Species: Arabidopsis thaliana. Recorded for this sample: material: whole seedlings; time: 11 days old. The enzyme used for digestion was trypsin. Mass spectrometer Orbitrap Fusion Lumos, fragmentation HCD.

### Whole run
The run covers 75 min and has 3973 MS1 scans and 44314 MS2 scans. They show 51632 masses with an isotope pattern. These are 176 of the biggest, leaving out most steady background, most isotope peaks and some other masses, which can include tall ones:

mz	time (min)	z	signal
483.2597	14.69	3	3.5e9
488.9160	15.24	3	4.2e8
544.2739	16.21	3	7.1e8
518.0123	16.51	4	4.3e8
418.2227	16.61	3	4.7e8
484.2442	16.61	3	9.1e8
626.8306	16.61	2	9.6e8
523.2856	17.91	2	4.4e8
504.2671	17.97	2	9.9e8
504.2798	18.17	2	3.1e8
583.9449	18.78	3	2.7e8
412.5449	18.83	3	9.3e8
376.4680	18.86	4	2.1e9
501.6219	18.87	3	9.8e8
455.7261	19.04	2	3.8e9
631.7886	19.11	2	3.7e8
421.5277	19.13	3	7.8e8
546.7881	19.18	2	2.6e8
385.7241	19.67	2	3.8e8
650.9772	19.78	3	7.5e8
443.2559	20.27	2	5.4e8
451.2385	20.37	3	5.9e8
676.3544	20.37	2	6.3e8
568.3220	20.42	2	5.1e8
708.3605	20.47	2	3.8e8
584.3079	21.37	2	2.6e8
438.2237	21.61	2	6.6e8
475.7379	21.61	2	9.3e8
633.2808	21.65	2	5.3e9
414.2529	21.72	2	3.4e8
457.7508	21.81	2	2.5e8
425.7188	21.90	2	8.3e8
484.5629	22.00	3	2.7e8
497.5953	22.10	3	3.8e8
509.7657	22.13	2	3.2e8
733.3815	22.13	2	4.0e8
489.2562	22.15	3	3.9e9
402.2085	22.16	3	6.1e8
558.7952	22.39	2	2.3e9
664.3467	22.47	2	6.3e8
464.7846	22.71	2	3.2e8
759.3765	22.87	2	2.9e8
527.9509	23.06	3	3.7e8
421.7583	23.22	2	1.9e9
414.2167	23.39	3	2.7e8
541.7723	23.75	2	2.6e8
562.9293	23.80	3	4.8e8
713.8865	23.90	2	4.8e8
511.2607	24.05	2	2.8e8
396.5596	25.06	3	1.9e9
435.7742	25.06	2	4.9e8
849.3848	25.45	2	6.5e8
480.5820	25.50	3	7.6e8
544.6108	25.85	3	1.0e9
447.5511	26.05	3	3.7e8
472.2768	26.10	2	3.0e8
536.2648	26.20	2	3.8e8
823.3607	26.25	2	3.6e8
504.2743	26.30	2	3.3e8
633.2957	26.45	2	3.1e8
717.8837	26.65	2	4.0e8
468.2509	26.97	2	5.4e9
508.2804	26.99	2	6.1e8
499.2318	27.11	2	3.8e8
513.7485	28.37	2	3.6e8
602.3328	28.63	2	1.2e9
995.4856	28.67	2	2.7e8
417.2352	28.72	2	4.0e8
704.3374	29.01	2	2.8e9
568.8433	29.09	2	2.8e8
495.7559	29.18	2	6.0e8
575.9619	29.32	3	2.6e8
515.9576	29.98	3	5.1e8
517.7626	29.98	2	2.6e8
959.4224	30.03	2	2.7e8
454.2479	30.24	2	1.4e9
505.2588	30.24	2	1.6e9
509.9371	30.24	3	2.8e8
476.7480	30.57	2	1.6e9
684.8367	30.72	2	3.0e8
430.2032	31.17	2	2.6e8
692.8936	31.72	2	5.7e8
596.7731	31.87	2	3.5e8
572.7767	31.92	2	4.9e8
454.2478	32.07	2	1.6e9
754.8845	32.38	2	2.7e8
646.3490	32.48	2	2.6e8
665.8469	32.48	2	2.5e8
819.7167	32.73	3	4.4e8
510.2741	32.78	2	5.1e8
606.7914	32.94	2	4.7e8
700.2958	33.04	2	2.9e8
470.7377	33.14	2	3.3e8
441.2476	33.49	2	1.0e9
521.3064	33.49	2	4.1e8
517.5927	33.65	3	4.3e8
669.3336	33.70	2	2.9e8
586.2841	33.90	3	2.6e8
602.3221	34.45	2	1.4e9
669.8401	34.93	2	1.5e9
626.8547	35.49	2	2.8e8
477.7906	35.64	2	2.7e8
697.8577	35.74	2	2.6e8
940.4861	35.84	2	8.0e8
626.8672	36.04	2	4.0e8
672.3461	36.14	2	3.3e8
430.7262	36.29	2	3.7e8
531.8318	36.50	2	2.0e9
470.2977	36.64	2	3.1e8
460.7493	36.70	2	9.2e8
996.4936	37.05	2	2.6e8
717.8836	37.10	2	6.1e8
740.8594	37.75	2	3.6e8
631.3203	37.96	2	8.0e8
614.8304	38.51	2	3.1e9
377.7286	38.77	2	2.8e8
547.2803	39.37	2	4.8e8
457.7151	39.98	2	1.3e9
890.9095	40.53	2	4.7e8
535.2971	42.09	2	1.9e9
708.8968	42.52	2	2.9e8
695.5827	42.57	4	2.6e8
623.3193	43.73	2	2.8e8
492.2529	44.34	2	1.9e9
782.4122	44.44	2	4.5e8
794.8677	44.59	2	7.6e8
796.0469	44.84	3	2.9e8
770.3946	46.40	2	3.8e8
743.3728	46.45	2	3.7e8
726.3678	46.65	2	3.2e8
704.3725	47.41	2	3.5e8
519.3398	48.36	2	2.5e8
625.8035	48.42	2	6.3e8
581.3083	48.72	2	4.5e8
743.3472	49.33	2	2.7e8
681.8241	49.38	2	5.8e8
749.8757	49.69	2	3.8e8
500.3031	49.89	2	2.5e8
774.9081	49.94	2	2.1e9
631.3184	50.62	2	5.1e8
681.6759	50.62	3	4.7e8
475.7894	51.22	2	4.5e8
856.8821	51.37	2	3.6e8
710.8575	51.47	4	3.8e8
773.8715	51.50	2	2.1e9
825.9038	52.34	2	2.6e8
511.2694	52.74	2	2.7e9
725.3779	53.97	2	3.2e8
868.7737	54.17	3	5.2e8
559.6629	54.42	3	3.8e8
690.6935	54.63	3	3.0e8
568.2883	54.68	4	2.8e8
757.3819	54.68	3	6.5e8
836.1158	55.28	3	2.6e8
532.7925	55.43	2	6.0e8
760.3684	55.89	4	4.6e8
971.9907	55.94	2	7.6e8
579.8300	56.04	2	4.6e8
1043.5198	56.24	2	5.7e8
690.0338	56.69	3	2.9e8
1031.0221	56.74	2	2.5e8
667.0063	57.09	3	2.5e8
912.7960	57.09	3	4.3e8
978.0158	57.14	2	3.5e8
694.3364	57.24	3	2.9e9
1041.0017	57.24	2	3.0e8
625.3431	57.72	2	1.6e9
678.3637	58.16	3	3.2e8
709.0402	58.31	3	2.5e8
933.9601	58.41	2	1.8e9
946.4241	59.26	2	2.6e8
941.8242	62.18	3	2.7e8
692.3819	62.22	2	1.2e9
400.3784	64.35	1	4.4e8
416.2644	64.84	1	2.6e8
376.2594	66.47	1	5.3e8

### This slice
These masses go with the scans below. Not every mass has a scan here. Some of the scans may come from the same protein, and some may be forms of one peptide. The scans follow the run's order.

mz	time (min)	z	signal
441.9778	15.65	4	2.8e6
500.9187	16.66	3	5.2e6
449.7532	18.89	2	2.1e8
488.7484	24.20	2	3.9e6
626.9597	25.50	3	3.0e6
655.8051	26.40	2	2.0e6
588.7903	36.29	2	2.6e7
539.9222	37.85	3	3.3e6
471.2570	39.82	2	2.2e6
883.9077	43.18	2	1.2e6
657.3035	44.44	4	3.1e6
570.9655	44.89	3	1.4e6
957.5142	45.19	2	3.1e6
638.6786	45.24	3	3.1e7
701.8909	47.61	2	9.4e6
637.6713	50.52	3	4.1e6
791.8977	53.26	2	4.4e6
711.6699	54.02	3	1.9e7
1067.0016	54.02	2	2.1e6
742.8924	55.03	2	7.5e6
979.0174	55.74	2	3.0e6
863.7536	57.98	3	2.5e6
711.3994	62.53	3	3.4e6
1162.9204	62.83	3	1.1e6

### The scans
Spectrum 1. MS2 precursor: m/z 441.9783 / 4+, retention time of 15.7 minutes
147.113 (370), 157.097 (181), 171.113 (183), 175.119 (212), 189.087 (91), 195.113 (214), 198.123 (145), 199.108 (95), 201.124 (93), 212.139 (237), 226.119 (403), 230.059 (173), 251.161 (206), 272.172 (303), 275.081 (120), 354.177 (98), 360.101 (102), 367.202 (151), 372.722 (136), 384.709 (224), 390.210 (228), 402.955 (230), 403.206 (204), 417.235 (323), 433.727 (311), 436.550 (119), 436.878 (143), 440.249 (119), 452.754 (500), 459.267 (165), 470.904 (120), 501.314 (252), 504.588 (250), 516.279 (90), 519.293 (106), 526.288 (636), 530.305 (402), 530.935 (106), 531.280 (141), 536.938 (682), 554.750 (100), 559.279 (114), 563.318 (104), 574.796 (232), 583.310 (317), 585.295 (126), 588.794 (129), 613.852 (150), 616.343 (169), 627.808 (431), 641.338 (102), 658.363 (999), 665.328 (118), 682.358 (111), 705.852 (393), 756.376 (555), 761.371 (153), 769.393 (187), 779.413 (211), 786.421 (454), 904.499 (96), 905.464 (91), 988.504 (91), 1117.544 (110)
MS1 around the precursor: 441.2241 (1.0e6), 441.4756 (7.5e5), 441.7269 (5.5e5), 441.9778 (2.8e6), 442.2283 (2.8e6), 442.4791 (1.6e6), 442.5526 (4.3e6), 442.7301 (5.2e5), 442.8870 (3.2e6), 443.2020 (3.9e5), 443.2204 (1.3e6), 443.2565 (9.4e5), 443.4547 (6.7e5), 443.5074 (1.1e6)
Marked peaks:
- 175.119: y1 +R
- 272.172: y2 +P
- 501.314: y4 +TK
- 251.161: y4 2+
- 616.343: y5 +D
- 372.722: y6 2+ +K
- 988.504: y8 +ED
- 1117.544: y9 +E
- 559.279: y9 2+
- 627.808: y10 2+ +H
- 705.852: y12 2+ +GV
- 470.904: y12 3+
- 756.376: y13 2+ +T
- 504.588: y13 3+
- 536.938: y14 3+ +P
- 402.955: y14 4+
- 157.097: b1 +[Carbamyl]-I
- 530.935: b14 3+
- 403.206: y14 4+ isotope
Proposed sequence: [Carbamyl]-IPTGVHEEDKDTKPR 80%
From: FAM10 family protein At4g22670 (At4g22670, Q93YR3), if the peptide is right

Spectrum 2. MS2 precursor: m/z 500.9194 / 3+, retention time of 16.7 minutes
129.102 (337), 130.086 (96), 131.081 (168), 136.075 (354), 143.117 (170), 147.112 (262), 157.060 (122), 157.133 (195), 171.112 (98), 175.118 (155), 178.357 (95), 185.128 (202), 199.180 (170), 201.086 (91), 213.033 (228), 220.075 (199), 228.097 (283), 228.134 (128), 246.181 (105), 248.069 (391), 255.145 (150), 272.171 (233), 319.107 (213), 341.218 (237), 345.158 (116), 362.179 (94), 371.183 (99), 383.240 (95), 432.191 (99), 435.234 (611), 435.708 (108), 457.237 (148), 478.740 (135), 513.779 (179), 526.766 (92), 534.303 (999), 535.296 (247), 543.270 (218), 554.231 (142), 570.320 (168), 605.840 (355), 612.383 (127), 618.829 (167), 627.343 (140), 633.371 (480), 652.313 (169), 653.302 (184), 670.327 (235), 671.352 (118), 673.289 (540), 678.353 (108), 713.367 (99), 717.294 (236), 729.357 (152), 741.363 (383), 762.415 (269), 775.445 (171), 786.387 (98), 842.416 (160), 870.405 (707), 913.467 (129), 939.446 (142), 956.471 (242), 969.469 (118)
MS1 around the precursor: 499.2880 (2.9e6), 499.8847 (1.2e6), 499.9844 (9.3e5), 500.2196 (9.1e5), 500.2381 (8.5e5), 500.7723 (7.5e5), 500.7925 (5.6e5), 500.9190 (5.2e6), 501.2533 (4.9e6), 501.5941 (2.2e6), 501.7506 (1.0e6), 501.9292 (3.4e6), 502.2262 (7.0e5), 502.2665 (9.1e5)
Marked peaks:
- 147.112: y1 +K
- 246.181: y2 +V
- 383.240: y3 +H
- 543.270: y4 +C[Carbamidomethyl]
- 956.471: y7 +NQK[Carbamyl]
- 478.740: y7 2+
- 627.343: y10 2+ +ALI
- 248.069: b2 +SC[Carbamidomethyl]
- 319.107: b3 +A
- 432.191: b4 +L
- 129.102: y1-H2O
- 130.086: y1-NH3
- 939.446: y7-NH3
- 526.766: y8-NH3 2+
- 618.829: y10-NH3 2+
- 220.075: a2
- 341.218: internal LIN
- 345.158: internal C[Carbamidomethyl]AL
Proposed sequence: SC[Carbamidomethyl]ALINQK[Carbamyl]C[Carbamidomethyl]HVK 90%
From: Large ribosomal subunit protein uL6z/uL6y (RPL9B, P49209) (or a close relative)

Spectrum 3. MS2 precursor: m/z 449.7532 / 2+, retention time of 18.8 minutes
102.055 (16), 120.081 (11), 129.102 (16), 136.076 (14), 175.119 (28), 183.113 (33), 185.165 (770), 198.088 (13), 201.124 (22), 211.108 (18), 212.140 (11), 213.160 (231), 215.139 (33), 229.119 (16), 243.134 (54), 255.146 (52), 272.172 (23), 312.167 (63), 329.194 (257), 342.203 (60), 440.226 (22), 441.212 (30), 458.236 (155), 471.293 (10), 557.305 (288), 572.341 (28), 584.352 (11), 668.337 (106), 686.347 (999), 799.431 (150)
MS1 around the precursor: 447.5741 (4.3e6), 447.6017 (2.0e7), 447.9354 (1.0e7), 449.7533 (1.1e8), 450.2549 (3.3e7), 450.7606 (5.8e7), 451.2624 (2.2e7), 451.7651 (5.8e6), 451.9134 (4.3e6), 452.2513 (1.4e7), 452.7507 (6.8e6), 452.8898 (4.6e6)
Marked peaks:
- 175.119: y1 +R
- 272.172: y2 +P
- 329.194: y3 +G
- 458.236: y4 +E
- 557.305: y5 +V
- 686.347: y6 +E
- 799.431: y7 +I
- 213.160: b2 +VI
- 342.203: b3 +E
- 255.146: y2-NH3
- 312.167: y3-NH3
- 440.226: y4-H2O
- 441.212: y4-NH3
- 668.337: y6-H2O
- 185.165: a2
- 201.124: internal EV-CO
- 211.108: internal EV-H2O
- 215.139: internal IE-CO
- 229.119: internal EV
- 243.134: internal IE
- 102.055: imm(E)
Proposed sequence: VIEVEGPR 99%
From: Large ribosomal subunit protein uL6z/uL6y (RPL9B, P49209) (or a close relative)

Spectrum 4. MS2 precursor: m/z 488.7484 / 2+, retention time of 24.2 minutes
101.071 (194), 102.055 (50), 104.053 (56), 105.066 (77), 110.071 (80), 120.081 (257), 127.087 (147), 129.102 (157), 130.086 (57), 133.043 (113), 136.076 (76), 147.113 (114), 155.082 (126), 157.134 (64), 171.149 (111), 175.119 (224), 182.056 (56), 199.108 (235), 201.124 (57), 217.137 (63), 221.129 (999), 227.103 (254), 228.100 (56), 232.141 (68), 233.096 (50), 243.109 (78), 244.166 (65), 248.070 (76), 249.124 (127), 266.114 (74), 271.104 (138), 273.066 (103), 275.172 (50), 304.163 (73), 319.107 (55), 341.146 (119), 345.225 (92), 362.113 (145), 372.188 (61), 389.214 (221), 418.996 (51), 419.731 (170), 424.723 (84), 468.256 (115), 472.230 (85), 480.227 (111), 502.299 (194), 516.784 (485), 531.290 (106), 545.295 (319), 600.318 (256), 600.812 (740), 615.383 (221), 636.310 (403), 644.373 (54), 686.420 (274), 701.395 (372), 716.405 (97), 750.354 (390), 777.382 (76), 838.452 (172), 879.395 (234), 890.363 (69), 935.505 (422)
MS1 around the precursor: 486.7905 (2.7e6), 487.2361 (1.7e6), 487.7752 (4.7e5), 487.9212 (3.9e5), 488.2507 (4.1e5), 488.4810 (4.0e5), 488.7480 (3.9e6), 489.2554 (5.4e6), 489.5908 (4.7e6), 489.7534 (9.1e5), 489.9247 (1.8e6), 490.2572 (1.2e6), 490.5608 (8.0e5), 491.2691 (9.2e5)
Marked peaks:
- 147.113: y1 +K
- 275.172: y2 +Q
- 389.214: y3 +N
- 502.299: y4 +I
- 615.383: y5 +L
- 686.420: y6 +A
- 362.113: b3 +[Carbamyl]-SC[Carbamidomethyl]A
- 129.102: y1-H2O
- 130.086: y1-NH3
- 372.188: y3-NH3
- 273.066: b2-H2O
- 101.071: imm(Q)
- 133.043: imm(C(cam))
Proposed sequence: [Carbamyl]-SC[Carbamidomethyl]ALINQK 40%
From: Large ribosomal subunit protein uL6z/uL6y (RPL9B, P49209) (or a close relative), if the peptide is right

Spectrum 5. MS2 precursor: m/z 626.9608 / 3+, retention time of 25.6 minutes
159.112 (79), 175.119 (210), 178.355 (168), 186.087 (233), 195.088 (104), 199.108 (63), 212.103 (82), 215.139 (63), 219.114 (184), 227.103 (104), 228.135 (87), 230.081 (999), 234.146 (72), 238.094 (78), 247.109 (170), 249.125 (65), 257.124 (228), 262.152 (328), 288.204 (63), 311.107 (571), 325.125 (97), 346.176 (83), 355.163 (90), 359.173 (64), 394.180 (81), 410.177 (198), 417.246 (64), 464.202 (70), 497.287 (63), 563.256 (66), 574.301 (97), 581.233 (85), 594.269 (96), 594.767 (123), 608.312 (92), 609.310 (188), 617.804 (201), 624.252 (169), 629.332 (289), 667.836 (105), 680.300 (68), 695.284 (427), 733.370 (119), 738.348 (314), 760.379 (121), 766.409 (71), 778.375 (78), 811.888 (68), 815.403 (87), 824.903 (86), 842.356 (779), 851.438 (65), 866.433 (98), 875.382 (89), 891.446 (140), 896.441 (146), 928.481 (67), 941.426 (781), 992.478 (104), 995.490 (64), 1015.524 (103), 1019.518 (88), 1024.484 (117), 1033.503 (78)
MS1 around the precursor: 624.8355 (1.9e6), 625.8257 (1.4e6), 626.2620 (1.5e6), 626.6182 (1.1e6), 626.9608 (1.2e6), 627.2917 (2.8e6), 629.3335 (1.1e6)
Marked peaks:
- 175.119: y1 +R
- 891.446: y7
- 738.348: y12 2+
- 811.888: y13 2+ +F
- 186.087: b2 +AN
- 257.124: b3 +A
- 842.356: b8-H2O
Proposed sequence: ANAFPEETQWSEGEKR 90%
From: Anthranilate phosphoribosyltransferase (At1g70570, F4I5H7)

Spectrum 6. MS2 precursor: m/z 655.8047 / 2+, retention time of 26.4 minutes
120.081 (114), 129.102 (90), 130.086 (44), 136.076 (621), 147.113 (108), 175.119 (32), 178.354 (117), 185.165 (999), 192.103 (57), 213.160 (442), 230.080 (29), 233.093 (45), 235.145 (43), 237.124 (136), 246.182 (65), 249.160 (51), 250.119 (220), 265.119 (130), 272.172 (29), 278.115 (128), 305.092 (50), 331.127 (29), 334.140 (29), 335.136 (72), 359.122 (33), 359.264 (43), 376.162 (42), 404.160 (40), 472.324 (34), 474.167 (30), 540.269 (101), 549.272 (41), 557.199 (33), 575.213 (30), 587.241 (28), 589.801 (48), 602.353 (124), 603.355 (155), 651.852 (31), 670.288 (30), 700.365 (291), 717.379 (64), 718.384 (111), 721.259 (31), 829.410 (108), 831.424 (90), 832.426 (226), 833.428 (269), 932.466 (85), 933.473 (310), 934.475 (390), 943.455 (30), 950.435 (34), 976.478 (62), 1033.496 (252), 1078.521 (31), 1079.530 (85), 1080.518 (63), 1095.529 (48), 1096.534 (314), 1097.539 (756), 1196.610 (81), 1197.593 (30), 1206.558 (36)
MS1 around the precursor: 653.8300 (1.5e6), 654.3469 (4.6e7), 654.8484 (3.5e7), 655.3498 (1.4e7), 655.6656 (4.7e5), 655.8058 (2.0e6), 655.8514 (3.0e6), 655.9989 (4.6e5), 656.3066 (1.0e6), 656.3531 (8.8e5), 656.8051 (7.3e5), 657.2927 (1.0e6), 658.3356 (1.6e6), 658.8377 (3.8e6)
Marked peaks:
- 175.119: y1 +R
- 272.172: y2 +P
- 700.365: y6
- 829.410: y7 +E
- 976.478: y8 +F
- 1033.496: y9 +G
- 278.115: b2 +NY
- 335.136: b3 +G
- 250.119: a2
- 334.140: internal GFE
- 120.081: imm(F)
- 136.076: imm(Y)
Proposed sequence: NYGFEPTETPR 99%
From: Anthranilate phosphoribosyltransferase (At1g70570, F4I5H7)
Probably mixed in: LVYTNDGGEIVK (2+), giving y1 147.113, b2 213.160, y2 246.182, y3 359.264, y6 602.353, y7 717.379, y8 831.424, y9 932.466, y10 1095.529

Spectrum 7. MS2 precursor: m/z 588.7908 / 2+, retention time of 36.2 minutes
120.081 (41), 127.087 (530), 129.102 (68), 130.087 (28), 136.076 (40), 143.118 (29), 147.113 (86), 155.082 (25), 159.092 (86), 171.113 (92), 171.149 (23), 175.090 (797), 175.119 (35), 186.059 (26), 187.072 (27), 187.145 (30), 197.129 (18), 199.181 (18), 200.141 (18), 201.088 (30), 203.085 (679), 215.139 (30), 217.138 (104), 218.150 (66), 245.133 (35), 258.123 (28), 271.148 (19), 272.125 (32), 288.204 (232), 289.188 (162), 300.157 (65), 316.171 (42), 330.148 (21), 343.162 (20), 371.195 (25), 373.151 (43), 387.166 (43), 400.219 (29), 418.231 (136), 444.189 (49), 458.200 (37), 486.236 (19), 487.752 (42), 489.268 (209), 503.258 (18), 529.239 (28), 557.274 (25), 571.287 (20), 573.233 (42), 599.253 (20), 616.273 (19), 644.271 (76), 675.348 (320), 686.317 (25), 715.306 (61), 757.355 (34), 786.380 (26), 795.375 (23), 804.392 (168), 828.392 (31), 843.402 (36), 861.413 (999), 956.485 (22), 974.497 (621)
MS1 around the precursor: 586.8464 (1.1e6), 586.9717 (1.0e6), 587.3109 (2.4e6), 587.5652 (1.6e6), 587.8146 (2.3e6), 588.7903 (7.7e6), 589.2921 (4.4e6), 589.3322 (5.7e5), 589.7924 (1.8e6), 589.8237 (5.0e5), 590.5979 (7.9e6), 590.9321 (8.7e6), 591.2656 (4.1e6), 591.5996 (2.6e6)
Marked peaks:
- 147.113: y1 +K
- 218.150: y2 +A
- 289.188: y3 +A
- 418.231: y4 +E
- 489.268: y5 +A
- 675.348: y6 +W
- 804.392: y7 +E
- 861.413: y8 +G
- 974.497: y9 +L
- 487.752: y9 2+
- 203.085: b2 +AM
- 316.171: b3 +L
- 129.102: y1-H2O
- 130.087: y1-NH3
- 200.141: y2-H2O
- 400.219: y4-H2O
- 786.380: y7-H2O
- 843.402: y8-H2O
- 956.485: y9-H2O
- 175.090: a2
- 143.118: internal LG-CO
- 171.113: internal LG
- 187.072: internal GE
- 201.088: internal AE
- 217.138: internal ML-CO
- 245.133: internal ML
- 258.123: internal WA
- 272.125: internal AEA
- 300.157: internal LGE
- 343.162: internal AEAA
- 373.151: internal GEW
- 387.166: internal EWA
- 444.189: internal GEWA
- 486.236: internal LGEW
- 159.092: imm(W)
Proposed sequence: AMLGEWAEAAK 99%
From: FAM10 family protein At4g22670 (At4g22670, Q93YR3)

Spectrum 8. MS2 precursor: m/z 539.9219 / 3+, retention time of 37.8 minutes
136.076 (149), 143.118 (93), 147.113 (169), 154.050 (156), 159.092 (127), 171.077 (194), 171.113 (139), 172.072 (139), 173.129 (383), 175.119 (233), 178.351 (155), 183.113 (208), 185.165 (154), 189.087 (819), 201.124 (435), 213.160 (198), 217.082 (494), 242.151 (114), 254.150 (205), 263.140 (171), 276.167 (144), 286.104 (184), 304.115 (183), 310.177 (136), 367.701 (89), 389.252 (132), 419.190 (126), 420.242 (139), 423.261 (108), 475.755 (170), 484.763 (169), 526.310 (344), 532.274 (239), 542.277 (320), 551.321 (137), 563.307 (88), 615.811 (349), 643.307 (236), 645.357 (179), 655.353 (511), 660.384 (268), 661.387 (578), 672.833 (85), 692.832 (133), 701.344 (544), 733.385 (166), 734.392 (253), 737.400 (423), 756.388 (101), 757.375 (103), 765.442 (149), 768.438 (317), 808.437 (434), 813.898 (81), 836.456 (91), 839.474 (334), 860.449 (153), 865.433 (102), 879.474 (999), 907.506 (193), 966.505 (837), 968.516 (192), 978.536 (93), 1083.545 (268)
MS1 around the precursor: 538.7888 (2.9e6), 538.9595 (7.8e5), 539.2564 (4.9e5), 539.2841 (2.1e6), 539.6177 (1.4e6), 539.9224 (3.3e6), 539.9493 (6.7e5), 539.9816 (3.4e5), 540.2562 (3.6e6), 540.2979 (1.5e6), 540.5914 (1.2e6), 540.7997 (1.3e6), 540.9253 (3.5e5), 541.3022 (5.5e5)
Marked peaks:
- 175.119: y1 +R
- 276.167: y2 +T
- 389.252: y3 +L
- 526.310: y4 +H
- 655.353: y5 +E
- 768.438: y6 +I
- 839.474: y7 +A
- 420.242: y7 2+
- 968.516: y8 +E
- 484.763: y8 2+
- 1083.545: y9 +D
- 542.277: y9 2+
- 615.811: y10 2+ +F
- 672.833: y11 2+ +N
- 701.344: y12 2+ +G
- 217.082: b2 +SE
- 475.755: y8-H2O 2+
- 692.832: y12-NH3 2+
- 189.087: a2
Proposed sequence: SEGNFDEAIEHLTR 99%
From: FAM10 family protein At4g22670 (At4g22670, Q93YR3)

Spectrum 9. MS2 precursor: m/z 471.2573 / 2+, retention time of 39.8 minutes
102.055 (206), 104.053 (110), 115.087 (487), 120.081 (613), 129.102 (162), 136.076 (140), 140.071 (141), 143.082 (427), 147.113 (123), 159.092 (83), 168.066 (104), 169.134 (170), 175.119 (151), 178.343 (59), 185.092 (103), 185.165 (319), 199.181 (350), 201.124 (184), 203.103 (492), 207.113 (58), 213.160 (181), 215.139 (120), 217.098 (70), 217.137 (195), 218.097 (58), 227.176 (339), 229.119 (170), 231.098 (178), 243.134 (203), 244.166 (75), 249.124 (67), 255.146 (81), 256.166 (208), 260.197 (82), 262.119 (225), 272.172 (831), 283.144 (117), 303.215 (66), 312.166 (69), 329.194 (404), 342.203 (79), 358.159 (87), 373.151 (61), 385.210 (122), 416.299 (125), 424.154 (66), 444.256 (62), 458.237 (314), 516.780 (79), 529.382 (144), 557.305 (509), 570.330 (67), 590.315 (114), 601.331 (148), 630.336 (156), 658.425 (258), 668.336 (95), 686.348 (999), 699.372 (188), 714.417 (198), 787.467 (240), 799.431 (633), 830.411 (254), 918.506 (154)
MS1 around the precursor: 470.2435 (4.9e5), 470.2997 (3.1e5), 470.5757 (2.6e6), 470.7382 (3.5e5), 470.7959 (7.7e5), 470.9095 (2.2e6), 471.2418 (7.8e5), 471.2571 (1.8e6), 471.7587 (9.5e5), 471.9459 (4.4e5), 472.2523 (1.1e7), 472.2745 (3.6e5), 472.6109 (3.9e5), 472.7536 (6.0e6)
Relative to scan 3, the neutral mass is about 43.01 Da heavier. Shared peaks include that scan's y1, y2, y3, y4, y5, y6 and y7. Moved by the same mass: that scan's b2 to 256.166, b3 to 385.210.
Marked peaks:
- 175.119: y1 +R
- 272.172: y2 +P
- 329.194: y3 +G
- 458.237: y4 +E
- 557.305: y5 +V
- 686.348: y6 +E
- 799.431: y7 +I
- 143.082: b1 +[Carbamyl]-V
- 256.166: b2 +I
- 385.210: b3 +E
- 255.146: y2-NH3
- 312.166: y3-NH3
- 668.336: y6-H2O
- 115.087: a1
- 342.203: internal IEV
- 358.159: internal EVE
- 102.055: imm(E)
Proposed sequence: [Carbamyl]-VIEVEGPR 90%
From: Large ribosomal subunit protein uL6z/uL6y (RPL9B, P49209) (or a close relative)

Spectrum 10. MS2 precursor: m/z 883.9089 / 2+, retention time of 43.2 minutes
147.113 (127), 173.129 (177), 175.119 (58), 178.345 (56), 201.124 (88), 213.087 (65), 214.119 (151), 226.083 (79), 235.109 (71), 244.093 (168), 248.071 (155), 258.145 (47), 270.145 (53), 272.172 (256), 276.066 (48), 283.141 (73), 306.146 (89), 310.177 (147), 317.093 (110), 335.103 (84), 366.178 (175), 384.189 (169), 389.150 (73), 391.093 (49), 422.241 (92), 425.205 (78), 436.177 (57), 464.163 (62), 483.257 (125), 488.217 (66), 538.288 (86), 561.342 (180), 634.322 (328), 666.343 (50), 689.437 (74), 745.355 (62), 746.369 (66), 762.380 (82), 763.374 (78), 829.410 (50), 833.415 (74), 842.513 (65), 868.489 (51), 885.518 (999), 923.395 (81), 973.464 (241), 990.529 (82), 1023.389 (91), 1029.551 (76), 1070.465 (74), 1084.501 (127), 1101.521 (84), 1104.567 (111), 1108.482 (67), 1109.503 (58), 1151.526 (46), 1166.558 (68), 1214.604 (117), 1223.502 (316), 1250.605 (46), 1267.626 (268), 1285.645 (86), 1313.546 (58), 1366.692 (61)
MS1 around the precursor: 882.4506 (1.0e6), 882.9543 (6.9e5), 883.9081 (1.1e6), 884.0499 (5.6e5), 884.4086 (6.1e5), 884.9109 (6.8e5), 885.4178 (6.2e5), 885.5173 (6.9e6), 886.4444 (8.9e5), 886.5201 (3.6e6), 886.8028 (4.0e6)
Marked peaks:
- 147.113: y1 +K
- 310.177: y2 +Y
- 425.205: y3 +D
- 538.288: y4 +L
- 666.343: y5 +Q
- 829.410: y6 +Y
- 973.464: y8 +GS
- 1101.521: y9 +Q
- 1214.604: y10 +L
- 1285.645: y11 +A
- 248.071: b2 +SC[Carbamidomethyl]
- 335.103: b3 +S
- 1084.501: y9-NH3
- 1267.626: y11-H2O
- 634.322: y11-H2O 2+
- 317.093: b3-H2O
- 464.163: b4-H2O
- 306.146: internal SFA
Proposed sequence: SC[Carbamidomethyl]SFALQGSYQLDYK 99%
From: hypothetical protein (AT9943_LOCUS164, A0A7G2DN53)
Probably mixed in: TVFREEAC[Carbamidomethyl]DDLGGEFC[Carbamidomethyl]EPDFQK (3+), giving b2 201.124, y3 422.241, b6 762.380, b7 833.415, y7 923.395, y8 1070.465, b9 1108.482, b10 1223.502, y11 1313.546

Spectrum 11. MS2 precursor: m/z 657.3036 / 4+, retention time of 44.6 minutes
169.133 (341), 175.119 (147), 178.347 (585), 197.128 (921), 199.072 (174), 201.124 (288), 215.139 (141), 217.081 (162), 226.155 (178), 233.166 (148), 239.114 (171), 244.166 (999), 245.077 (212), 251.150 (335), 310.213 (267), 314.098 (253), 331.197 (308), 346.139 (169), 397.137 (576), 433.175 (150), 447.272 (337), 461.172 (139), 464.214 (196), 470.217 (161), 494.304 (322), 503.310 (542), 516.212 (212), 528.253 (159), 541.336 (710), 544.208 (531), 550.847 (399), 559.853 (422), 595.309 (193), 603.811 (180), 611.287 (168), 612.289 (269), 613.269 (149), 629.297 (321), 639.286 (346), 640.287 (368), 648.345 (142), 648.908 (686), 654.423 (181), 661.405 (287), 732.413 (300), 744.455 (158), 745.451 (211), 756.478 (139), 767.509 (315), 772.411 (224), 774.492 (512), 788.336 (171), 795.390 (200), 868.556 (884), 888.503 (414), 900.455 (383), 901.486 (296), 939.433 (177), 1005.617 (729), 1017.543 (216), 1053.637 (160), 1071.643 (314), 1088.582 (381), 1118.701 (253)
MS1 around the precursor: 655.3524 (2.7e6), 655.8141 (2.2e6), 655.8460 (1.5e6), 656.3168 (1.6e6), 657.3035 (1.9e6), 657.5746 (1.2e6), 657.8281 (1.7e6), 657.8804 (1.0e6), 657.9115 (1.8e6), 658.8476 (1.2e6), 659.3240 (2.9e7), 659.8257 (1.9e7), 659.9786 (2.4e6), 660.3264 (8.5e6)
Marked peaks: nothing assigned
Proposed sequence: unknown

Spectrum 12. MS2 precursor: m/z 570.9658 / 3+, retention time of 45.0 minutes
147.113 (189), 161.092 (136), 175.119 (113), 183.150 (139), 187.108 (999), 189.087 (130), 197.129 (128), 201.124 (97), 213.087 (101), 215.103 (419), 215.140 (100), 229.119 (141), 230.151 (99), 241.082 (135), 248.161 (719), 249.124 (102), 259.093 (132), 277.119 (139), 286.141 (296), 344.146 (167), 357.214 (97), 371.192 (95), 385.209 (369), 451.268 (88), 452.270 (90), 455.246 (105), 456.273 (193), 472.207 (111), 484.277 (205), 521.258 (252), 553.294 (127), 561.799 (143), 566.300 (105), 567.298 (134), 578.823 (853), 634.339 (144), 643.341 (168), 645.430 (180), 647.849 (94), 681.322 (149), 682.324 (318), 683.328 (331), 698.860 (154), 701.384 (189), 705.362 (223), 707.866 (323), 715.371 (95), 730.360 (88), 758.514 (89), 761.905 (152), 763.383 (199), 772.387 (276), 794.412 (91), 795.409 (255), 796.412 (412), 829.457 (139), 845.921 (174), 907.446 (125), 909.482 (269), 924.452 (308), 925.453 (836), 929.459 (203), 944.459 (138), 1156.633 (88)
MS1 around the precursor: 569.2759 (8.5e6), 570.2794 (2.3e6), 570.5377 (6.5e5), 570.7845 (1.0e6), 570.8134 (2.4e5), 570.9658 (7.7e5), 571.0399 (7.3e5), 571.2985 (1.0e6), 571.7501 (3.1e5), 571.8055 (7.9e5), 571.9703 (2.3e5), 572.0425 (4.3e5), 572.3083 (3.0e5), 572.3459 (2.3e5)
Marked peaks:
- 147.113: y1 +K
- 645.430: y6
- 758.514: y7 +I
- 647.849: y11 2+
- 705.362: y12 2+ +D
- 761.905: y13 2+ +I
- 189.087: b2 +ST
- 161.092: a2
Proposed sequence: STIDYDEEISAVLKK 85%
From: FAM10 family protein At4g22670 (At4g22670, Q93YR3)

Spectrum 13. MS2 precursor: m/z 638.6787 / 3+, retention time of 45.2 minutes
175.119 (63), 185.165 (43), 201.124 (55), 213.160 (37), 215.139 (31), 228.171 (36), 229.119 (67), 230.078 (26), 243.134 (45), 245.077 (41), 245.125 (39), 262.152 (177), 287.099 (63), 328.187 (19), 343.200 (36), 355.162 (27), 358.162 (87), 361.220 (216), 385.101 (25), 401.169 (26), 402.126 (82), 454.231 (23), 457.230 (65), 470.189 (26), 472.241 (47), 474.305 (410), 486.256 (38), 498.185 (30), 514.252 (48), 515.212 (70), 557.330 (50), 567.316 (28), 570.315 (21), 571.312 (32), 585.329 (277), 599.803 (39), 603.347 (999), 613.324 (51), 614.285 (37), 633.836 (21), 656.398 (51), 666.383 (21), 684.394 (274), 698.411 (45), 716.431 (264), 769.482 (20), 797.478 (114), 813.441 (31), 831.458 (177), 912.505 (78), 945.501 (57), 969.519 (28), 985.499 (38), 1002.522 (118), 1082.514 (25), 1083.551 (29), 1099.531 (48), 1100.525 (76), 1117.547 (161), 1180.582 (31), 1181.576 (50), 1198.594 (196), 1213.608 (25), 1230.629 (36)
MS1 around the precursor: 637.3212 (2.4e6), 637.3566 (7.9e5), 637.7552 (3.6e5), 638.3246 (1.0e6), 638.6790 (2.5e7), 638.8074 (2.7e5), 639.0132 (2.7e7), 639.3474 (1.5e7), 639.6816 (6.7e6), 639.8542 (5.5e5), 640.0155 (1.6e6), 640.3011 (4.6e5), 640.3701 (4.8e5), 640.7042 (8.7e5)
Marked peaks:
- 175.119: y1 +R
- 262.152: y2 +S
- 361.220: y3 +V
- 474.305: y4 +L
- 603.347: y5 +E
- 716.431: y6 +I
- 831.458: y7 +D
- 945.501: y8 +N
- 1002.522: y9 +G
- 1117.547: y10 +D
- 1230.629: y11 +L
- 228.171: b2 +VK
- 343.200: b3 +D
- 472.241: b4 +E
- 585.329: b5 +I
- 684.394: b6 +V
- 797.478: b7 +L
- 912.505: b8 +D
- 969.519: b9 +G
- 1198.594: b11 +ND
- 599.803: b11 2+
- 245.125: y2-NH3
- 813.441: y7-H2O
- 985.499: y9-NH3
- 1099.531: y10-H2O
- 1100.525: y10-NH3
- 1213.608: y11-NH3
- 454.231: b4-H2O
- 567.316: b5-H2O
- 666.383: b6-H2O
- 1180.582: b11-H2O
- 1181.576: b11-NH3
- 557.330: a5
- 656.398: a6
- 769.482: a7
- 185.165: internal IV-CO
- 201.124: internal LD-CO
- 213.160: internal IV
- 215.139: internal EI-CO
- 229.119: internal LD
- 230.078: internal ND
- 243.134: internal EI
- 245.077: internal DE
- 287.099: internal DGN
- 328.187: internal VLD
- 358.162: internal DEI
- 402.126: internal DGND
- 457.230: internal DEIV
- 486.256: internal KDEI
Proposed sequence: VKDEIVLDGNDIELVSR 99%
From: Large ribosomal subunit protein uL6z/uL6y (RPL9B, P49209)

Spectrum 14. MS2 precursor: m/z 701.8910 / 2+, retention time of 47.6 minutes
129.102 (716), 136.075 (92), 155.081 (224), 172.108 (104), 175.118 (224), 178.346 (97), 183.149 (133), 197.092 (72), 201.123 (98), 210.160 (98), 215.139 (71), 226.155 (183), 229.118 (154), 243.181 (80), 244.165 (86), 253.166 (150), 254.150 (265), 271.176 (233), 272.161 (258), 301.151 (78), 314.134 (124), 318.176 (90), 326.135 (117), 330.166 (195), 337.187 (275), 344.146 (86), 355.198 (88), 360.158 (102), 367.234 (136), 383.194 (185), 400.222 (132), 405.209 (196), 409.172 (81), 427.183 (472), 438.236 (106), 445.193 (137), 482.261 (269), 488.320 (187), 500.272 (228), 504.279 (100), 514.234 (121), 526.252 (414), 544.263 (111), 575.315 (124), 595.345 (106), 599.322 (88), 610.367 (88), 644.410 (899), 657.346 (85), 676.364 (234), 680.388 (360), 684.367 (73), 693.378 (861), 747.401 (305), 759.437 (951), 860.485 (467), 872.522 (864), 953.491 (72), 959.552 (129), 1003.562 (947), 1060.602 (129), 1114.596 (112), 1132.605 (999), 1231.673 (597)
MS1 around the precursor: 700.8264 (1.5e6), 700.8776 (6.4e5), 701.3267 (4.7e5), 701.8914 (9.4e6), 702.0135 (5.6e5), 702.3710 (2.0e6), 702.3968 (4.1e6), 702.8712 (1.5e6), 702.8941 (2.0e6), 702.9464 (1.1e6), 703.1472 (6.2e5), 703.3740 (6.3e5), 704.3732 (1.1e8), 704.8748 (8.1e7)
Marked peaks:
- 175.118: y1 +R
- 488.320: y4 +TIV
- 644.410: y6 +GV
- 759.437: y7 +D
- 872.522: y8 +L
- 1003.562: y9 +M
- 1132.605: y10 +E
- 1231.673: y11 +V
- 172.108: b1 +[Carbamyl]-K
- 271.176: b2 +V
- 400.222: b3 +E
- 1114.596: y10-H2O
- 253.166: b2-H2O
- 254.150: b2-NH3
- 383.194: b3-NH3
- 514.234: b4-NH3
- 243.181: a2
- 693.378: precursor-NH3 2+
- 201.123: internal VT
- 215.139: internal TI
- 229.118: internal VE
- 360.158: internal VEM
Proposed sequence: [Carbamyl]-KVEMLDGVTIVR 85%
From: Large ribosomal subunit protein uL6z/uL6y (RPL9B, P49209)

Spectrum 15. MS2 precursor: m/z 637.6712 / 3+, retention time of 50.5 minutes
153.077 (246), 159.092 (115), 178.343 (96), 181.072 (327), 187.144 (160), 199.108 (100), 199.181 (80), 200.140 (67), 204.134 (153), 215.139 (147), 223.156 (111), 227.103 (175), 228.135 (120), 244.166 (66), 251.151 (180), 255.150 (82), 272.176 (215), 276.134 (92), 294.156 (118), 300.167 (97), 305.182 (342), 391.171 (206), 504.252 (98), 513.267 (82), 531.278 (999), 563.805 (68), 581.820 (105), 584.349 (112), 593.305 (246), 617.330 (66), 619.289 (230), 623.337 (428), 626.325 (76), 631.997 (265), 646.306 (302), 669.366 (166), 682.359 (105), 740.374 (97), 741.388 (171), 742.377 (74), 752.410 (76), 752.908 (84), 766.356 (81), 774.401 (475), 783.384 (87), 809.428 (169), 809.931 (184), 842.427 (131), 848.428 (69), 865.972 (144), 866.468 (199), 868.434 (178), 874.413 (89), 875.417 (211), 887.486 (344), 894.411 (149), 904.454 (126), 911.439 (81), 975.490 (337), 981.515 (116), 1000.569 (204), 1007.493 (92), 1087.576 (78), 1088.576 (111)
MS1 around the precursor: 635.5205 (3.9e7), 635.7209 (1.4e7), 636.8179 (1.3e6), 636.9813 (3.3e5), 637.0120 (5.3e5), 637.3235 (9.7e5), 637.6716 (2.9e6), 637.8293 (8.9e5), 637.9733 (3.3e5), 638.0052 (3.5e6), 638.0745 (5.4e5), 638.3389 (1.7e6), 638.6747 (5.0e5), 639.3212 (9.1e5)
Marked peaks:
- 204.134: y2 +GK
- 305.182: y3 +T
- 531.278: y5 +PE
- 646.306: y6 +D
- 774.401: y7 +K
- 887.486: y8 +I
- 1000.569: y9 +L
- 752.410: y13 2+
- 809.428: y14 2+ +N
- 865.972: y15 2+ +L
- 181.072: b1 +[Carbamyl]-H
- 294.156: b2 +L
- 783.384: b6
- 911.439: b7 +Q
- 513.267: y5-H2O
- 391.171: b3-NH3
- 504.252: b4-NH3
- 619.289: b5-NH3
- 766.356: b6-NH3
- 894.411: b7-NH3
- 1007.493: b8-NH3
- 682.359: b11-NH3 2+
- 153.077: a1
- 631.997: precursor-NH3 3+
- 199.108: internal PE-CO
- 200.140: internal LN-CO
- 227.103: internal PE
- 228.135: internal LN
- 276.134: internal FQ
- 752.908: y13 2+ isotope
- 809.931: y14 2+ isotope
- 866.468: y15 2+ isotope
Proposed sequence: [Carbamyl]-HLNLDFQLIKDPETGK 90%
From: Large ribosomal subunit protein uL6z/uL6y (RPL9B, P49209)

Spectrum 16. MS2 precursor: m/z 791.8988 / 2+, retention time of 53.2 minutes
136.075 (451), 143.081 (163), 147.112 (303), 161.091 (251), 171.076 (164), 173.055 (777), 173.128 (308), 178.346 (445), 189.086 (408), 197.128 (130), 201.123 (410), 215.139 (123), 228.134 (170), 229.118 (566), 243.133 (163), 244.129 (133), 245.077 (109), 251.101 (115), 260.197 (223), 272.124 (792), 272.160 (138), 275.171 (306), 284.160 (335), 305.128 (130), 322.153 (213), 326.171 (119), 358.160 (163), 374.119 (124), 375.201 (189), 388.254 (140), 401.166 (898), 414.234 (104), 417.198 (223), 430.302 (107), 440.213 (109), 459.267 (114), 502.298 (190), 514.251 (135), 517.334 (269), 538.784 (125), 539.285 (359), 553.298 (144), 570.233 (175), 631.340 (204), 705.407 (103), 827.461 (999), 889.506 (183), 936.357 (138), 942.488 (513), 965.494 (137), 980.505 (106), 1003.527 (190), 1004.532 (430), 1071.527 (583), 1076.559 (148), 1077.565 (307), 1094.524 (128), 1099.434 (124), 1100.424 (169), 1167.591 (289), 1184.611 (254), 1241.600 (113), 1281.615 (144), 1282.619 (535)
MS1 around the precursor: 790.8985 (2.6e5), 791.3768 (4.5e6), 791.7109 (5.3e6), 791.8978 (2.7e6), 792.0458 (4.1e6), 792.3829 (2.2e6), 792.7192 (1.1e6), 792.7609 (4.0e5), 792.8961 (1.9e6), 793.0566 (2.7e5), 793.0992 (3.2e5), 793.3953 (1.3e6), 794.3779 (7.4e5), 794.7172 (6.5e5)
Relative to scan 12, this peptide measures about 128.09 Da lighter. The peaks in common include that scan's b2 and y1. Shifted by that mass: scan 12's y6 to 517.334 (y5 here).
Marked peaks:
- 147.112: y1 +K
- 260.197: y2 +L
- 430.302: y4 +AV
- 517.334: y5 +S
- 1003.527: y9
- 1281.615: y11 +DY
- 189.086: b2 +ST
- 417.198: b4 +ID
- 171.076: b2-H2O
- 284.160: b3-H2O
- 161.091: a2
- 136.075: imm(Y)
Proposed sequence: STIDYDEEISAVLK 99%
From: FAM10 family protein At4g22670 (At4g22670, Q93YR3)

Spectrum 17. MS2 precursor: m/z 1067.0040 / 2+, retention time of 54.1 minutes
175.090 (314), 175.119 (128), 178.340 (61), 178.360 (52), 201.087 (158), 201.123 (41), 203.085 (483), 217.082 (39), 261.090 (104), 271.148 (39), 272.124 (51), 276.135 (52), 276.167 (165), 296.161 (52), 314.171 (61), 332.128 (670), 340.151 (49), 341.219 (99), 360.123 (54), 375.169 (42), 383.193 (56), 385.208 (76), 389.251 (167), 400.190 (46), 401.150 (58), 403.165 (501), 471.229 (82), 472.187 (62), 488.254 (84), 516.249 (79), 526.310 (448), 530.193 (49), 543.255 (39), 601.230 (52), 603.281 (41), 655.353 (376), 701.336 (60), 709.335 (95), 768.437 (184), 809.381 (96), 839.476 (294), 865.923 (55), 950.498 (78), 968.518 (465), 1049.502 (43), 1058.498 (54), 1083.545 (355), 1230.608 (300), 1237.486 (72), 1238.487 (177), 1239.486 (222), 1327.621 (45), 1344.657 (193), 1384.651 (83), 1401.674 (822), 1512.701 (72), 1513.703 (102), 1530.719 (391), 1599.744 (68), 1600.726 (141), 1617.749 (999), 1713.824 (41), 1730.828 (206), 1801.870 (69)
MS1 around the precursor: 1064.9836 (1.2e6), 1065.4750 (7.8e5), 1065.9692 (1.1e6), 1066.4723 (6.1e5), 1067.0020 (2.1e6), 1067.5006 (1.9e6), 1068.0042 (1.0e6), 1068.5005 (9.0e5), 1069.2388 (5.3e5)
Relative to scan 8, the neutral mass is about 515.25 Da heavier. Shared peaks include scan 8's y3, y4, y5, y6, y7, y8, y9 and y12 2+.
Marked peaks:
- 175.119: y1 +R
- 276.167: y2 +T
- 389.251: y3 +L
- 526.310: y4 +H
- 655.353: y5 +E
- 768.437: y6 +I
- 839.476: y7 +A
- 968.518: y8 +E
- 1083.545: y9 +D
- 1230.608: y10 +F
- 1344.657: y11 +N
- 1401.674: y12 +G
- 701.336: y12 2+
- 1530.719: y13 +E
- 1617.749: y14 +S
- 809.381: y14 2+
- 1730.828: y15 +L
- 865.923: y15 2+
- 1801.870: y16 +A
- 203.085: b2 +AM
- 332.128: b3 +E
- 403.165: b4 +A
- 516.249: b5 +L
- 603.281: b6 +S
- 950.498: y8-H2O
- 1327.621: y11-NH3
- 1384.651: y12-NH3
- 1512.701: y13-H2O
- 1513.703: y13-NH3
- 1599.744: y14-H2O
- 1600.726: y14-NH3
- 1713.824: y15-NH3
- 175.090: a2
- 375.169: a4
- 488.254: a5
- 201.087: internal EA
- 201.123: internal LS
- 217.082: internal SE
- 261.090: internal ME
- 296.161: internal EAL-H2O
- 314.171: internal EAL
Proposed sequence: AMEALSEGNFDEAIEHLTR 99%
From: FAM10 family protein At4g22670 (At4g22670, Q93YR3)

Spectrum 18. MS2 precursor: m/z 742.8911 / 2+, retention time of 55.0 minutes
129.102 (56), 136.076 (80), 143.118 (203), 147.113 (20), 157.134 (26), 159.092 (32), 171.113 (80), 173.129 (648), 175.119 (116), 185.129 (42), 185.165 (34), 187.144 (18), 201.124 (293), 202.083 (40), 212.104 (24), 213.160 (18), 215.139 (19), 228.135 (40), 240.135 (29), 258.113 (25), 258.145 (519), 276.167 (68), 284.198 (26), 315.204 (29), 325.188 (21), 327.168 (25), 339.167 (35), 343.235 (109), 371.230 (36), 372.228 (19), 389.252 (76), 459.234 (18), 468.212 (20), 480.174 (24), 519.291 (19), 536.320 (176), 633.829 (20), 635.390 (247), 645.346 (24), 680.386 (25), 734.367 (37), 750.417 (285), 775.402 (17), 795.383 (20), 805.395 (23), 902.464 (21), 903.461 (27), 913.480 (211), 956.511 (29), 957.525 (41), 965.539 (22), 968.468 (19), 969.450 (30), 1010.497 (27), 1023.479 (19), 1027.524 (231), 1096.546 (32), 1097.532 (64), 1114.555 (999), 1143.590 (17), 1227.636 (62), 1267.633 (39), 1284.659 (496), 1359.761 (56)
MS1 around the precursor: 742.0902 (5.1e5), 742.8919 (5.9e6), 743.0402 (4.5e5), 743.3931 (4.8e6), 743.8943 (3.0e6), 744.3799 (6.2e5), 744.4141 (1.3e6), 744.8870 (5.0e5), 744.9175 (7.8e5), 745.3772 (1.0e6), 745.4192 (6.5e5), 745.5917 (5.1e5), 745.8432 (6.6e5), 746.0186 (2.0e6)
Marked peaks:
- 175.119: y1 +R
- 276.167: y2 +T
- 389.252: y3 +L
- 536.320: y4 +F
- 635.390: y5 +V
- 750.417: y6 +D
- 913.480: y7 +Y
- 1027.524: y8 +N
- 1114.555: y9 +S
- 1227.636: y10 +I
- 1284.659: y11 +G
- 201.124: b2 +SI
- 258.145: b3 +G
- 371.230: b4 +I
- 372.228: y3-NH3
- 519.291: y4-NH3
- 1010.497: y8-NH3
- 1097.532: y9-NH3
- 1267.633: y11-NH3
- 633.829: y11-H2O 2+
- 240.135: b3-H2O
- 173.129: a2
- 343.235: a4
- 143.118: internal IG-CO
- 171.113: internal IG
- 187.144: internal LT-CO
- 202.083: internal SN
- 215.139: internal LT
- 284.198: internal IGI
- 480.174: internal SNYD
- 136.076: imm(Y)
Proposed sequence: SIGISNYDVFLTR 65% or SIGLSNYDVFLTR 30%
From: Putative NADPH dependent mannose 6-phosphate reductase (Q8LBG6)

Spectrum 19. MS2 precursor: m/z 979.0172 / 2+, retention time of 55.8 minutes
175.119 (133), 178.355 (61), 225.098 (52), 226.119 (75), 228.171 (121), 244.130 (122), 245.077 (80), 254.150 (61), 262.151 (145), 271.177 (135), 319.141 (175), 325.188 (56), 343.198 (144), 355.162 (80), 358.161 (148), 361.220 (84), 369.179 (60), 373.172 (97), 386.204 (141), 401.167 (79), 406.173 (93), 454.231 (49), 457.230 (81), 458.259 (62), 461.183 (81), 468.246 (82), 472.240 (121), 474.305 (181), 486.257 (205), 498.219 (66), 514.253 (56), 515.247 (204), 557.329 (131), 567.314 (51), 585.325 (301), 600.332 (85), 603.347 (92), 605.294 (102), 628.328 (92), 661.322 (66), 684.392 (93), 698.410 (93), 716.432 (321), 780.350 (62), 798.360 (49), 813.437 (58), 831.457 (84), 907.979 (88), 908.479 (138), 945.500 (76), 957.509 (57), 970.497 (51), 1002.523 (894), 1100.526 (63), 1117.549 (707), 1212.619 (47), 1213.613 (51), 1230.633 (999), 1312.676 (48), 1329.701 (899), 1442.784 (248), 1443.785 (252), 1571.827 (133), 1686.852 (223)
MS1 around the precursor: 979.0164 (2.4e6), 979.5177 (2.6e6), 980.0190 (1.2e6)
Relative to scan 13, this peptide measures about 43.01 Da heavier. Recurring here: that scan's y4, y5, y6, y7, y8, y9, y10 and y11. Shifted by that mass: scan 13's b2 to 271.177, b3 to 386.204, b4 to 515.247, b5 to 628.328.
Marked peaks:
- 175.119: y1 +R
- 262.151: y2 +S
- 361.220: y3 +V
- 474.305: y4 +L
- 603.347: y5 +E
- 716.432: y6 +I
- 831.457: y7 +D
- 945.500: y8 +N
- 1002.523: y9 +G
- 1117.549: y10 +D
- 1230.633: y11 +L
- 1329.701: y12 +V
- 1442.784: y13 +I
- 1571.827: y14 +E
- 1686.852: y15 +D
- 907.979: y16 2+ +K
- 271.177: b2 +[Carbamyl]-VK
- 386.204: b3 +D
- 515.247: b4 +E
- 628.328: b5 +I
- 1100.526: y10-NH3
- 1212.619: y11-H2O
- 1213.613: y11-NH3
- 1312.676: y12-NH3
- 254.150: b2-NH3
- 369.179: b3-NH3
- 498.219: b4-NH3
- 600.332: a5
- 970.497: precursor-NH3 2+
- 244.130: internal KD
- 245.077: internal DE
- 355.162: internal KDE-H2O
- 358.161: internal DEI
- 373.172: internal KDE
- 457.230: internal DEIV
- 486.257: internal KDEI
- 908.479: y16 2+ isotope
- 1443.785: y13 isotope
Proposed sequence: [Carbamyl]-VKDEIVLDGNDIELVSR 75% or VK[Carbamyl]DEIVLDGNDIELVSR 15%
From: Large ribosomal subunit protein uL6z/uL6y (RPL9B, P49209)

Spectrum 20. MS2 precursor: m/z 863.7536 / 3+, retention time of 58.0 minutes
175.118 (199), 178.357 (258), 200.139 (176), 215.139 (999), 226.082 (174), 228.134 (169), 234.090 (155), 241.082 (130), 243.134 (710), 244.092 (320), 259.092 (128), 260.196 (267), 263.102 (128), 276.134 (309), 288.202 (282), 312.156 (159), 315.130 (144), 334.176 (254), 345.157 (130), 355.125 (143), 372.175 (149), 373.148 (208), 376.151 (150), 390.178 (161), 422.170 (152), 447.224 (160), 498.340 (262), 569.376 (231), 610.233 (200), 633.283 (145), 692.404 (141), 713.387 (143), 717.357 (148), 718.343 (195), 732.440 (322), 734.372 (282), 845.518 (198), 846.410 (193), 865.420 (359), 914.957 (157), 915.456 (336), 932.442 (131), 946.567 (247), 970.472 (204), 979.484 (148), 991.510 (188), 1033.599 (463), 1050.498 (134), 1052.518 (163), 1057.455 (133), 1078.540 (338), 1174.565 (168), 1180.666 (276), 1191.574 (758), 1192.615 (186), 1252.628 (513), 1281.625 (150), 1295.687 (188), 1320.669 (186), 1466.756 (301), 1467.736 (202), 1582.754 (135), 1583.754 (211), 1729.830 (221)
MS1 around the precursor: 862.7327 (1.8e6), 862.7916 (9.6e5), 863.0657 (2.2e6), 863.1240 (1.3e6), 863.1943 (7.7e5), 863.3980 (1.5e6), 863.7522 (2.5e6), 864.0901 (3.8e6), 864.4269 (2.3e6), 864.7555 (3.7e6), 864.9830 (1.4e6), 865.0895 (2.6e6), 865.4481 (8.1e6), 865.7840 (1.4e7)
Marked peaks:
- 260.196: y2 +IK
- 734.372: y6
- 991.510: y8 +KE
- 1078.540: y9 +S
- 1320.669: y11 +EL
- 1467.736: y12 +F
- 1582.754: y13 +D
- 1729.830: y14 +F
- 865.420: y14 2+
- 914.957: y15 2+ +V
- 1052.518: y17 2+ +FQ
- 243.134: b2 +LE
- 372.175: b3 +E
- 633.283: b5 +NF
- 970.472: y16-NH3 2+
- 215.139: a2
- 390.178: internal NFQ
- 915.456: y15 2+ isotope
- 1583.754: y13 isotope
Proposed sequence: LEENFQVFDFELSKEDMEVIK 99%
From: Putative NADPH dependent mannose 6-phosphate reductase (Q8LBG6)

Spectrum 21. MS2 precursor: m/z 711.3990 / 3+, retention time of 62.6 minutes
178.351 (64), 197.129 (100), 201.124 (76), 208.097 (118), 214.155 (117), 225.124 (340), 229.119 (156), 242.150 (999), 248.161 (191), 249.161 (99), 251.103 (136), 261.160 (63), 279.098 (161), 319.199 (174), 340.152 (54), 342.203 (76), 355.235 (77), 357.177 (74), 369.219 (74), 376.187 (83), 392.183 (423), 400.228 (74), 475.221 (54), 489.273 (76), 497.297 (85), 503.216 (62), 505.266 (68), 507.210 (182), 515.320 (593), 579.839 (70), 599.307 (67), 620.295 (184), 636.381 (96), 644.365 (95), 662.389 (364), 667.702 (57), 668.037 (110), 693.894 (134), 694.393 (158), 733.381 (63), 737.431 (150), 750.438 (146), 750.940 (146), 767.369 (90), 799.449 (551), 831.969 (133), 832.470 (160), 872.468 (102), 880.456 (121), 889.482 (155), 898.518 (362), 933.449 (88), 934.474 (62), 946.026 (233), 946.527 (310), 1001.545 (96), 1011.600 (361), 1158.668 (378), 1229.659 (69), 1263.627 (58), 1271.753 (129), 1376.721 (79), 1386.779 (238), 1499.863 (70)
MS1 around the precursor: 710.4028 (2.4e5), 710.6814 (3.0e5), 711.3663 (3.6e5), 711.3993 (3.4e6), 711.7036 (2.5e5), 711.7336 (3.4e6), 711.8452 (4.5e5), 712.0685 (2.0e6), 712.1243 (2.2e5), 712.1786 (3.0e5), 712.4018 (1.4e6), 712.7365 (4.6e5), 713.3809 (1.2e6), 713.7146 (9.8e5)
Marked peaks:
- 248.161: y2 +TK
- 319.199: y3 +A
- 515.320: y5 +PV
- 662.389: y6 +F
- 799.449: y7 +H
- 400.228: y7 2+
- 898.518: y8 +V
- 1011.600: y9 +L
- 1158.668: y10 +F
- 579.839: y10 2+
- 1271.753: y11 +L
- 636.381: y11 2+
- 1386.779: y12 +D
- 693.894: y12 2+
- 1499.863: y13 +L
- 750.438: y13 2+
- 831.969: y14 2+ +Y
- 889.482: y15 2+ +D
- 946.026: y16 2+ +L
- 242.150: b2 +LQ
- 355.235: b3 +L
- 201.124: y4-NH3 2+
- 249.161: y5-H2O 2+
- 497.297: y9-H2O 2+
- 1001.545: y17-NH3 2+
- 225.124: b2-NH3
- 214.155: a2
- 197.129: internal PV
- 229.119: internal LD
- 251.103: internal DY-CO
- 261.160: internal LF
- 279.098: internal DY
- 342.203: internal LDL
- 357.177: internal QLD
- 376.187: internal DLF
- 392.183: internal LDY
- 489.273: internal LDLF
- 505.266: internal LDYL
- 507.210: internal DYLD
- 694.393: y12 2+ isotope
- 750.940: y13 2+ isotope
- 832.470: y14 2+ isotope
- 946.527: y16 2+ isotope
Proposed sequence: LQLDYLDLFLVHFPVATK 99%
From: Putative NADPH dependent mannose 6-phosphate reductase (Q8LBG6)

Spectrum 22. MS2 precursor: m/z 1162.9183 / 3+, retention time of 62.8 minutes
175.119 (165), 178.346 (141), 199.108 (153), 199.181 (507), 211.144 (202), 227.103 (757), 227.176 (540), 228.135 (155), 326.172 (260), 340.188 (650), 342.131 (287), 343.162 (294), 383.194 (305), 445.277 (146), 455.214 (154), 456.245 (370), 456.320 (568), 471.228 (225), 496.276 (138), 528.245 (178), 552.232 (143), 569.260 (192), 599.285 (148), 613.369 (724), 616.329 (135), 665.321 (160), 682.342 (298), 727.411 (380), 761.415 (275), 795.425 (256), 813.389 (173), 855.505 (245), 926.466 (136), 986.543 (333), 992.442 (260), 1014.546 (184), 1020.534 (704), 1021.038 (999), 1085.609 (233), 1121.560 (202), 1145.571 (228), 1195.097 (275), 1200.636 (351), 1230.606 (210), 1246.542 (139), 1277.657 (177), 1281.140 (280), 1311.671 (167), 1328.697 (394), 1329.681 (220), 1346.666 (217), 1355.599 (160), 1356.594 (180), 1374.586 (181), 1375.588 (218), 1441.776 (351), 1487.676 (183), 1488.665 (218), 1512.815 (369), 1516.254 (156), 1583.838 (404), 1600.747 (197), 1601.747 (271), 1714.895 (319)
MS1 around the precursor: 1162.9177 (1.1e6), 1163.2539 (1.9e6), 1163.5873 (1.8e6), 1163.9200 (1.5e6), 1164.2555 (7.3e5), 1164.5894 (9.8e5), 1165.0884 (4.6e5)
Marked peaks:
- 445.277: y4
- 613.369: y6 +PA
- 727.411: y7 +N
- 855.505: y8 +K
- 986.543: y9 +M
- 1085.609: y10 +V
- 1200.636: y11 +D
- 1328.697: y12 +Q
- 1441.776: y13 +L
- 1512.815: y14 +A
- 1583.838: y15 +A
- 1714.895: y16 +M
- 1020.534: y19 2+ +PEV
- 1121.560: y21 2+ +SD
- 1195.097: y22 2+ +F
- 1230.606: y23 2+ +A
- 1281.140: y24 2+ +T
- 1346.666: y25 2+ +M
- 1516.254: y28 2+ +PEL
- 227.176: b2 +IL
- 456.245: b4 +ND
- 682.342: b6 +PE
- 795.425: b7 +L
- 926.466: b8 +M
- 1311.671: y12-NH3
- 665.321: b6-NH3
- 199.181: a2
- 199.108: internal PE-CO
- 227.103: internal PE
- 228.135: internal LN
- 326.172: internal PEV
- 340.188: internal PEL
- 342.131: internal DPE
- 343.162: internal LND
- 455.214: internal DPEL
- 471.228: internal PELM
- 528.245: internal PEVMA
- 599.285: internal PEVMAA
- 1021.038: y19 2+ isotope
Proposed sequence: ILNDPELMTAFSDPEVMAALQDVMKNPANLAK 99%
From: FAM10 family protein At4g22670 (At4g22670, Q93YR3)

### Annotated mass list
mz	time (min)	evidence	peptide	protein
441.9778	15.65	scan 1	[Carbamyl]-IPTGVHEEDKDTKPR (uncertain)	At4g22670, if the peptide is right
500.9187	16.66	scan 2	SC[Carbamidomethyl]ALINQK[Carbamyl]C[Carbamidomethyl]HVK	RPL9B (or a close relative)
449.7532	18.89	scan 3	VIEVEGPR	RPL9B (or a close relative)
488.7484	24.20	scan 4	[Carbamyl]-SC[Carbamidomethyl]ALINQK (only a guess)	RPL9B (or a close relative), if the peptide is right
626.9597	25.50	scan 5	ANAFPEETQWSEGEKR	Anthranilate phosphoribosyltransferase (F4I5H7)
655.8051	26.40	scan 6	NYGFEPTETPR	Anthranilate phosphoribosyltransferase (F4I5H7)
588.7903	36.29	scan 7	AMLGEWAEAAK	At4g22670
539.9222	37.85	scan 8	SEGNFDEAIEHLTR	At4g22670
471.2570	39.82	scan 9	[Carbamyl]-VIEVEGPR	RPL9B (or a close relative)
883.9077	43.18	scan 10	SC[Carbamidomethyl]SFALQGSYQLDYK	hypothetical protein (A0A7G2DN53)
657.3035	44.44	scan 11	not assigned	-
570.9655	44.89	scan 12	STIDYDEEISAVLKK	At4g22670
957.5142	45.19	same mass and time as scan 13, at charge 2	VKDEIVLDGNDIELVSR	RPL9B
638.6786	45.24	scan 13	VKDEIVLDGNDIELVSR	RPL9B
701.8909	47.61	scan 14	[Carbamyl]-KVEMLDGVTIVR	RPL9B
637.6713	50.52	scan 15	[Carbamyl]-HLNLDFQLIKDPETGK	RPL9B
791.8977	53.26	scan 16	STIDYDEEISAVLK	At4g22670
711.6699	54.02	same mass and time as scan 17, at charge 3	AMEALSEGNFDEAIEHLTR	At4g22670
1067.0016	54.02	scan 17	AMEALSEGNFDEAIEHLTR	At4g22670
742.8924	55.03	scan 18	SIGISNYDVFLTR (I or L uncertain)	Putative NADPH dependent mannose 6-phosphate reductase (Q8LBG6)
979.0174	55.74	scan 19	[Carbamyl]-VKDEIVLDGNDIELVSR (site uncertain)	RPL9B
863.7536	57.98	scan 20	LEENFQVFDFELSKEDMEVIK	Putative NADPH dependent mannose 6-phosphate reductase (Q8LBG6)
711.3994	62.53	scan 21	LQLDYLDLFLVHFPVATK	Putative NADPH dependent mannose 6-phosphate reductase (Q8LBG6)
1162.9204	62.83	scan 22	ILNDPELMTAFSDPEVMAALQDVMKNPANLAK	At4g22670

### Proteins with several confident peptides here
- Scans 2, 3, 9, 13, 14, 15 and 19: 5 peptides of Large ribosomal subunit protein uL6z/uL6y (RPL9B, P49209). These scans cover residues 24-31, 40-55, 128-139 and 143-171 of its 194 residues. 2 of the peptides could also come from a close relative. Scan 4 may belong here too.
- Scans 5 and 6: 2 peptides of Anthranilate phosphoribosyltransferase (At1g70570, F4I5H7). These scans cover residues 156-171 and 545-555 of its 632 residues.
- Scans 7, 8, 12, 16, 17 and 22: 6 peptides of FAM10 family protein At4g22670 (At4g22670, Q93YR3). These scans cover residues 130-148, 202-212, 218-232 and 388-419 of its 441 residues. Scan 1 may belong here too.
- Scans 18, 20 and 21: 3 peptides of Putative NADPH dependent mannose 6-phosphate reductase (Q8LBG6). These scans cover residues 96-113, 156-168 and 268-288 of its 309 residues.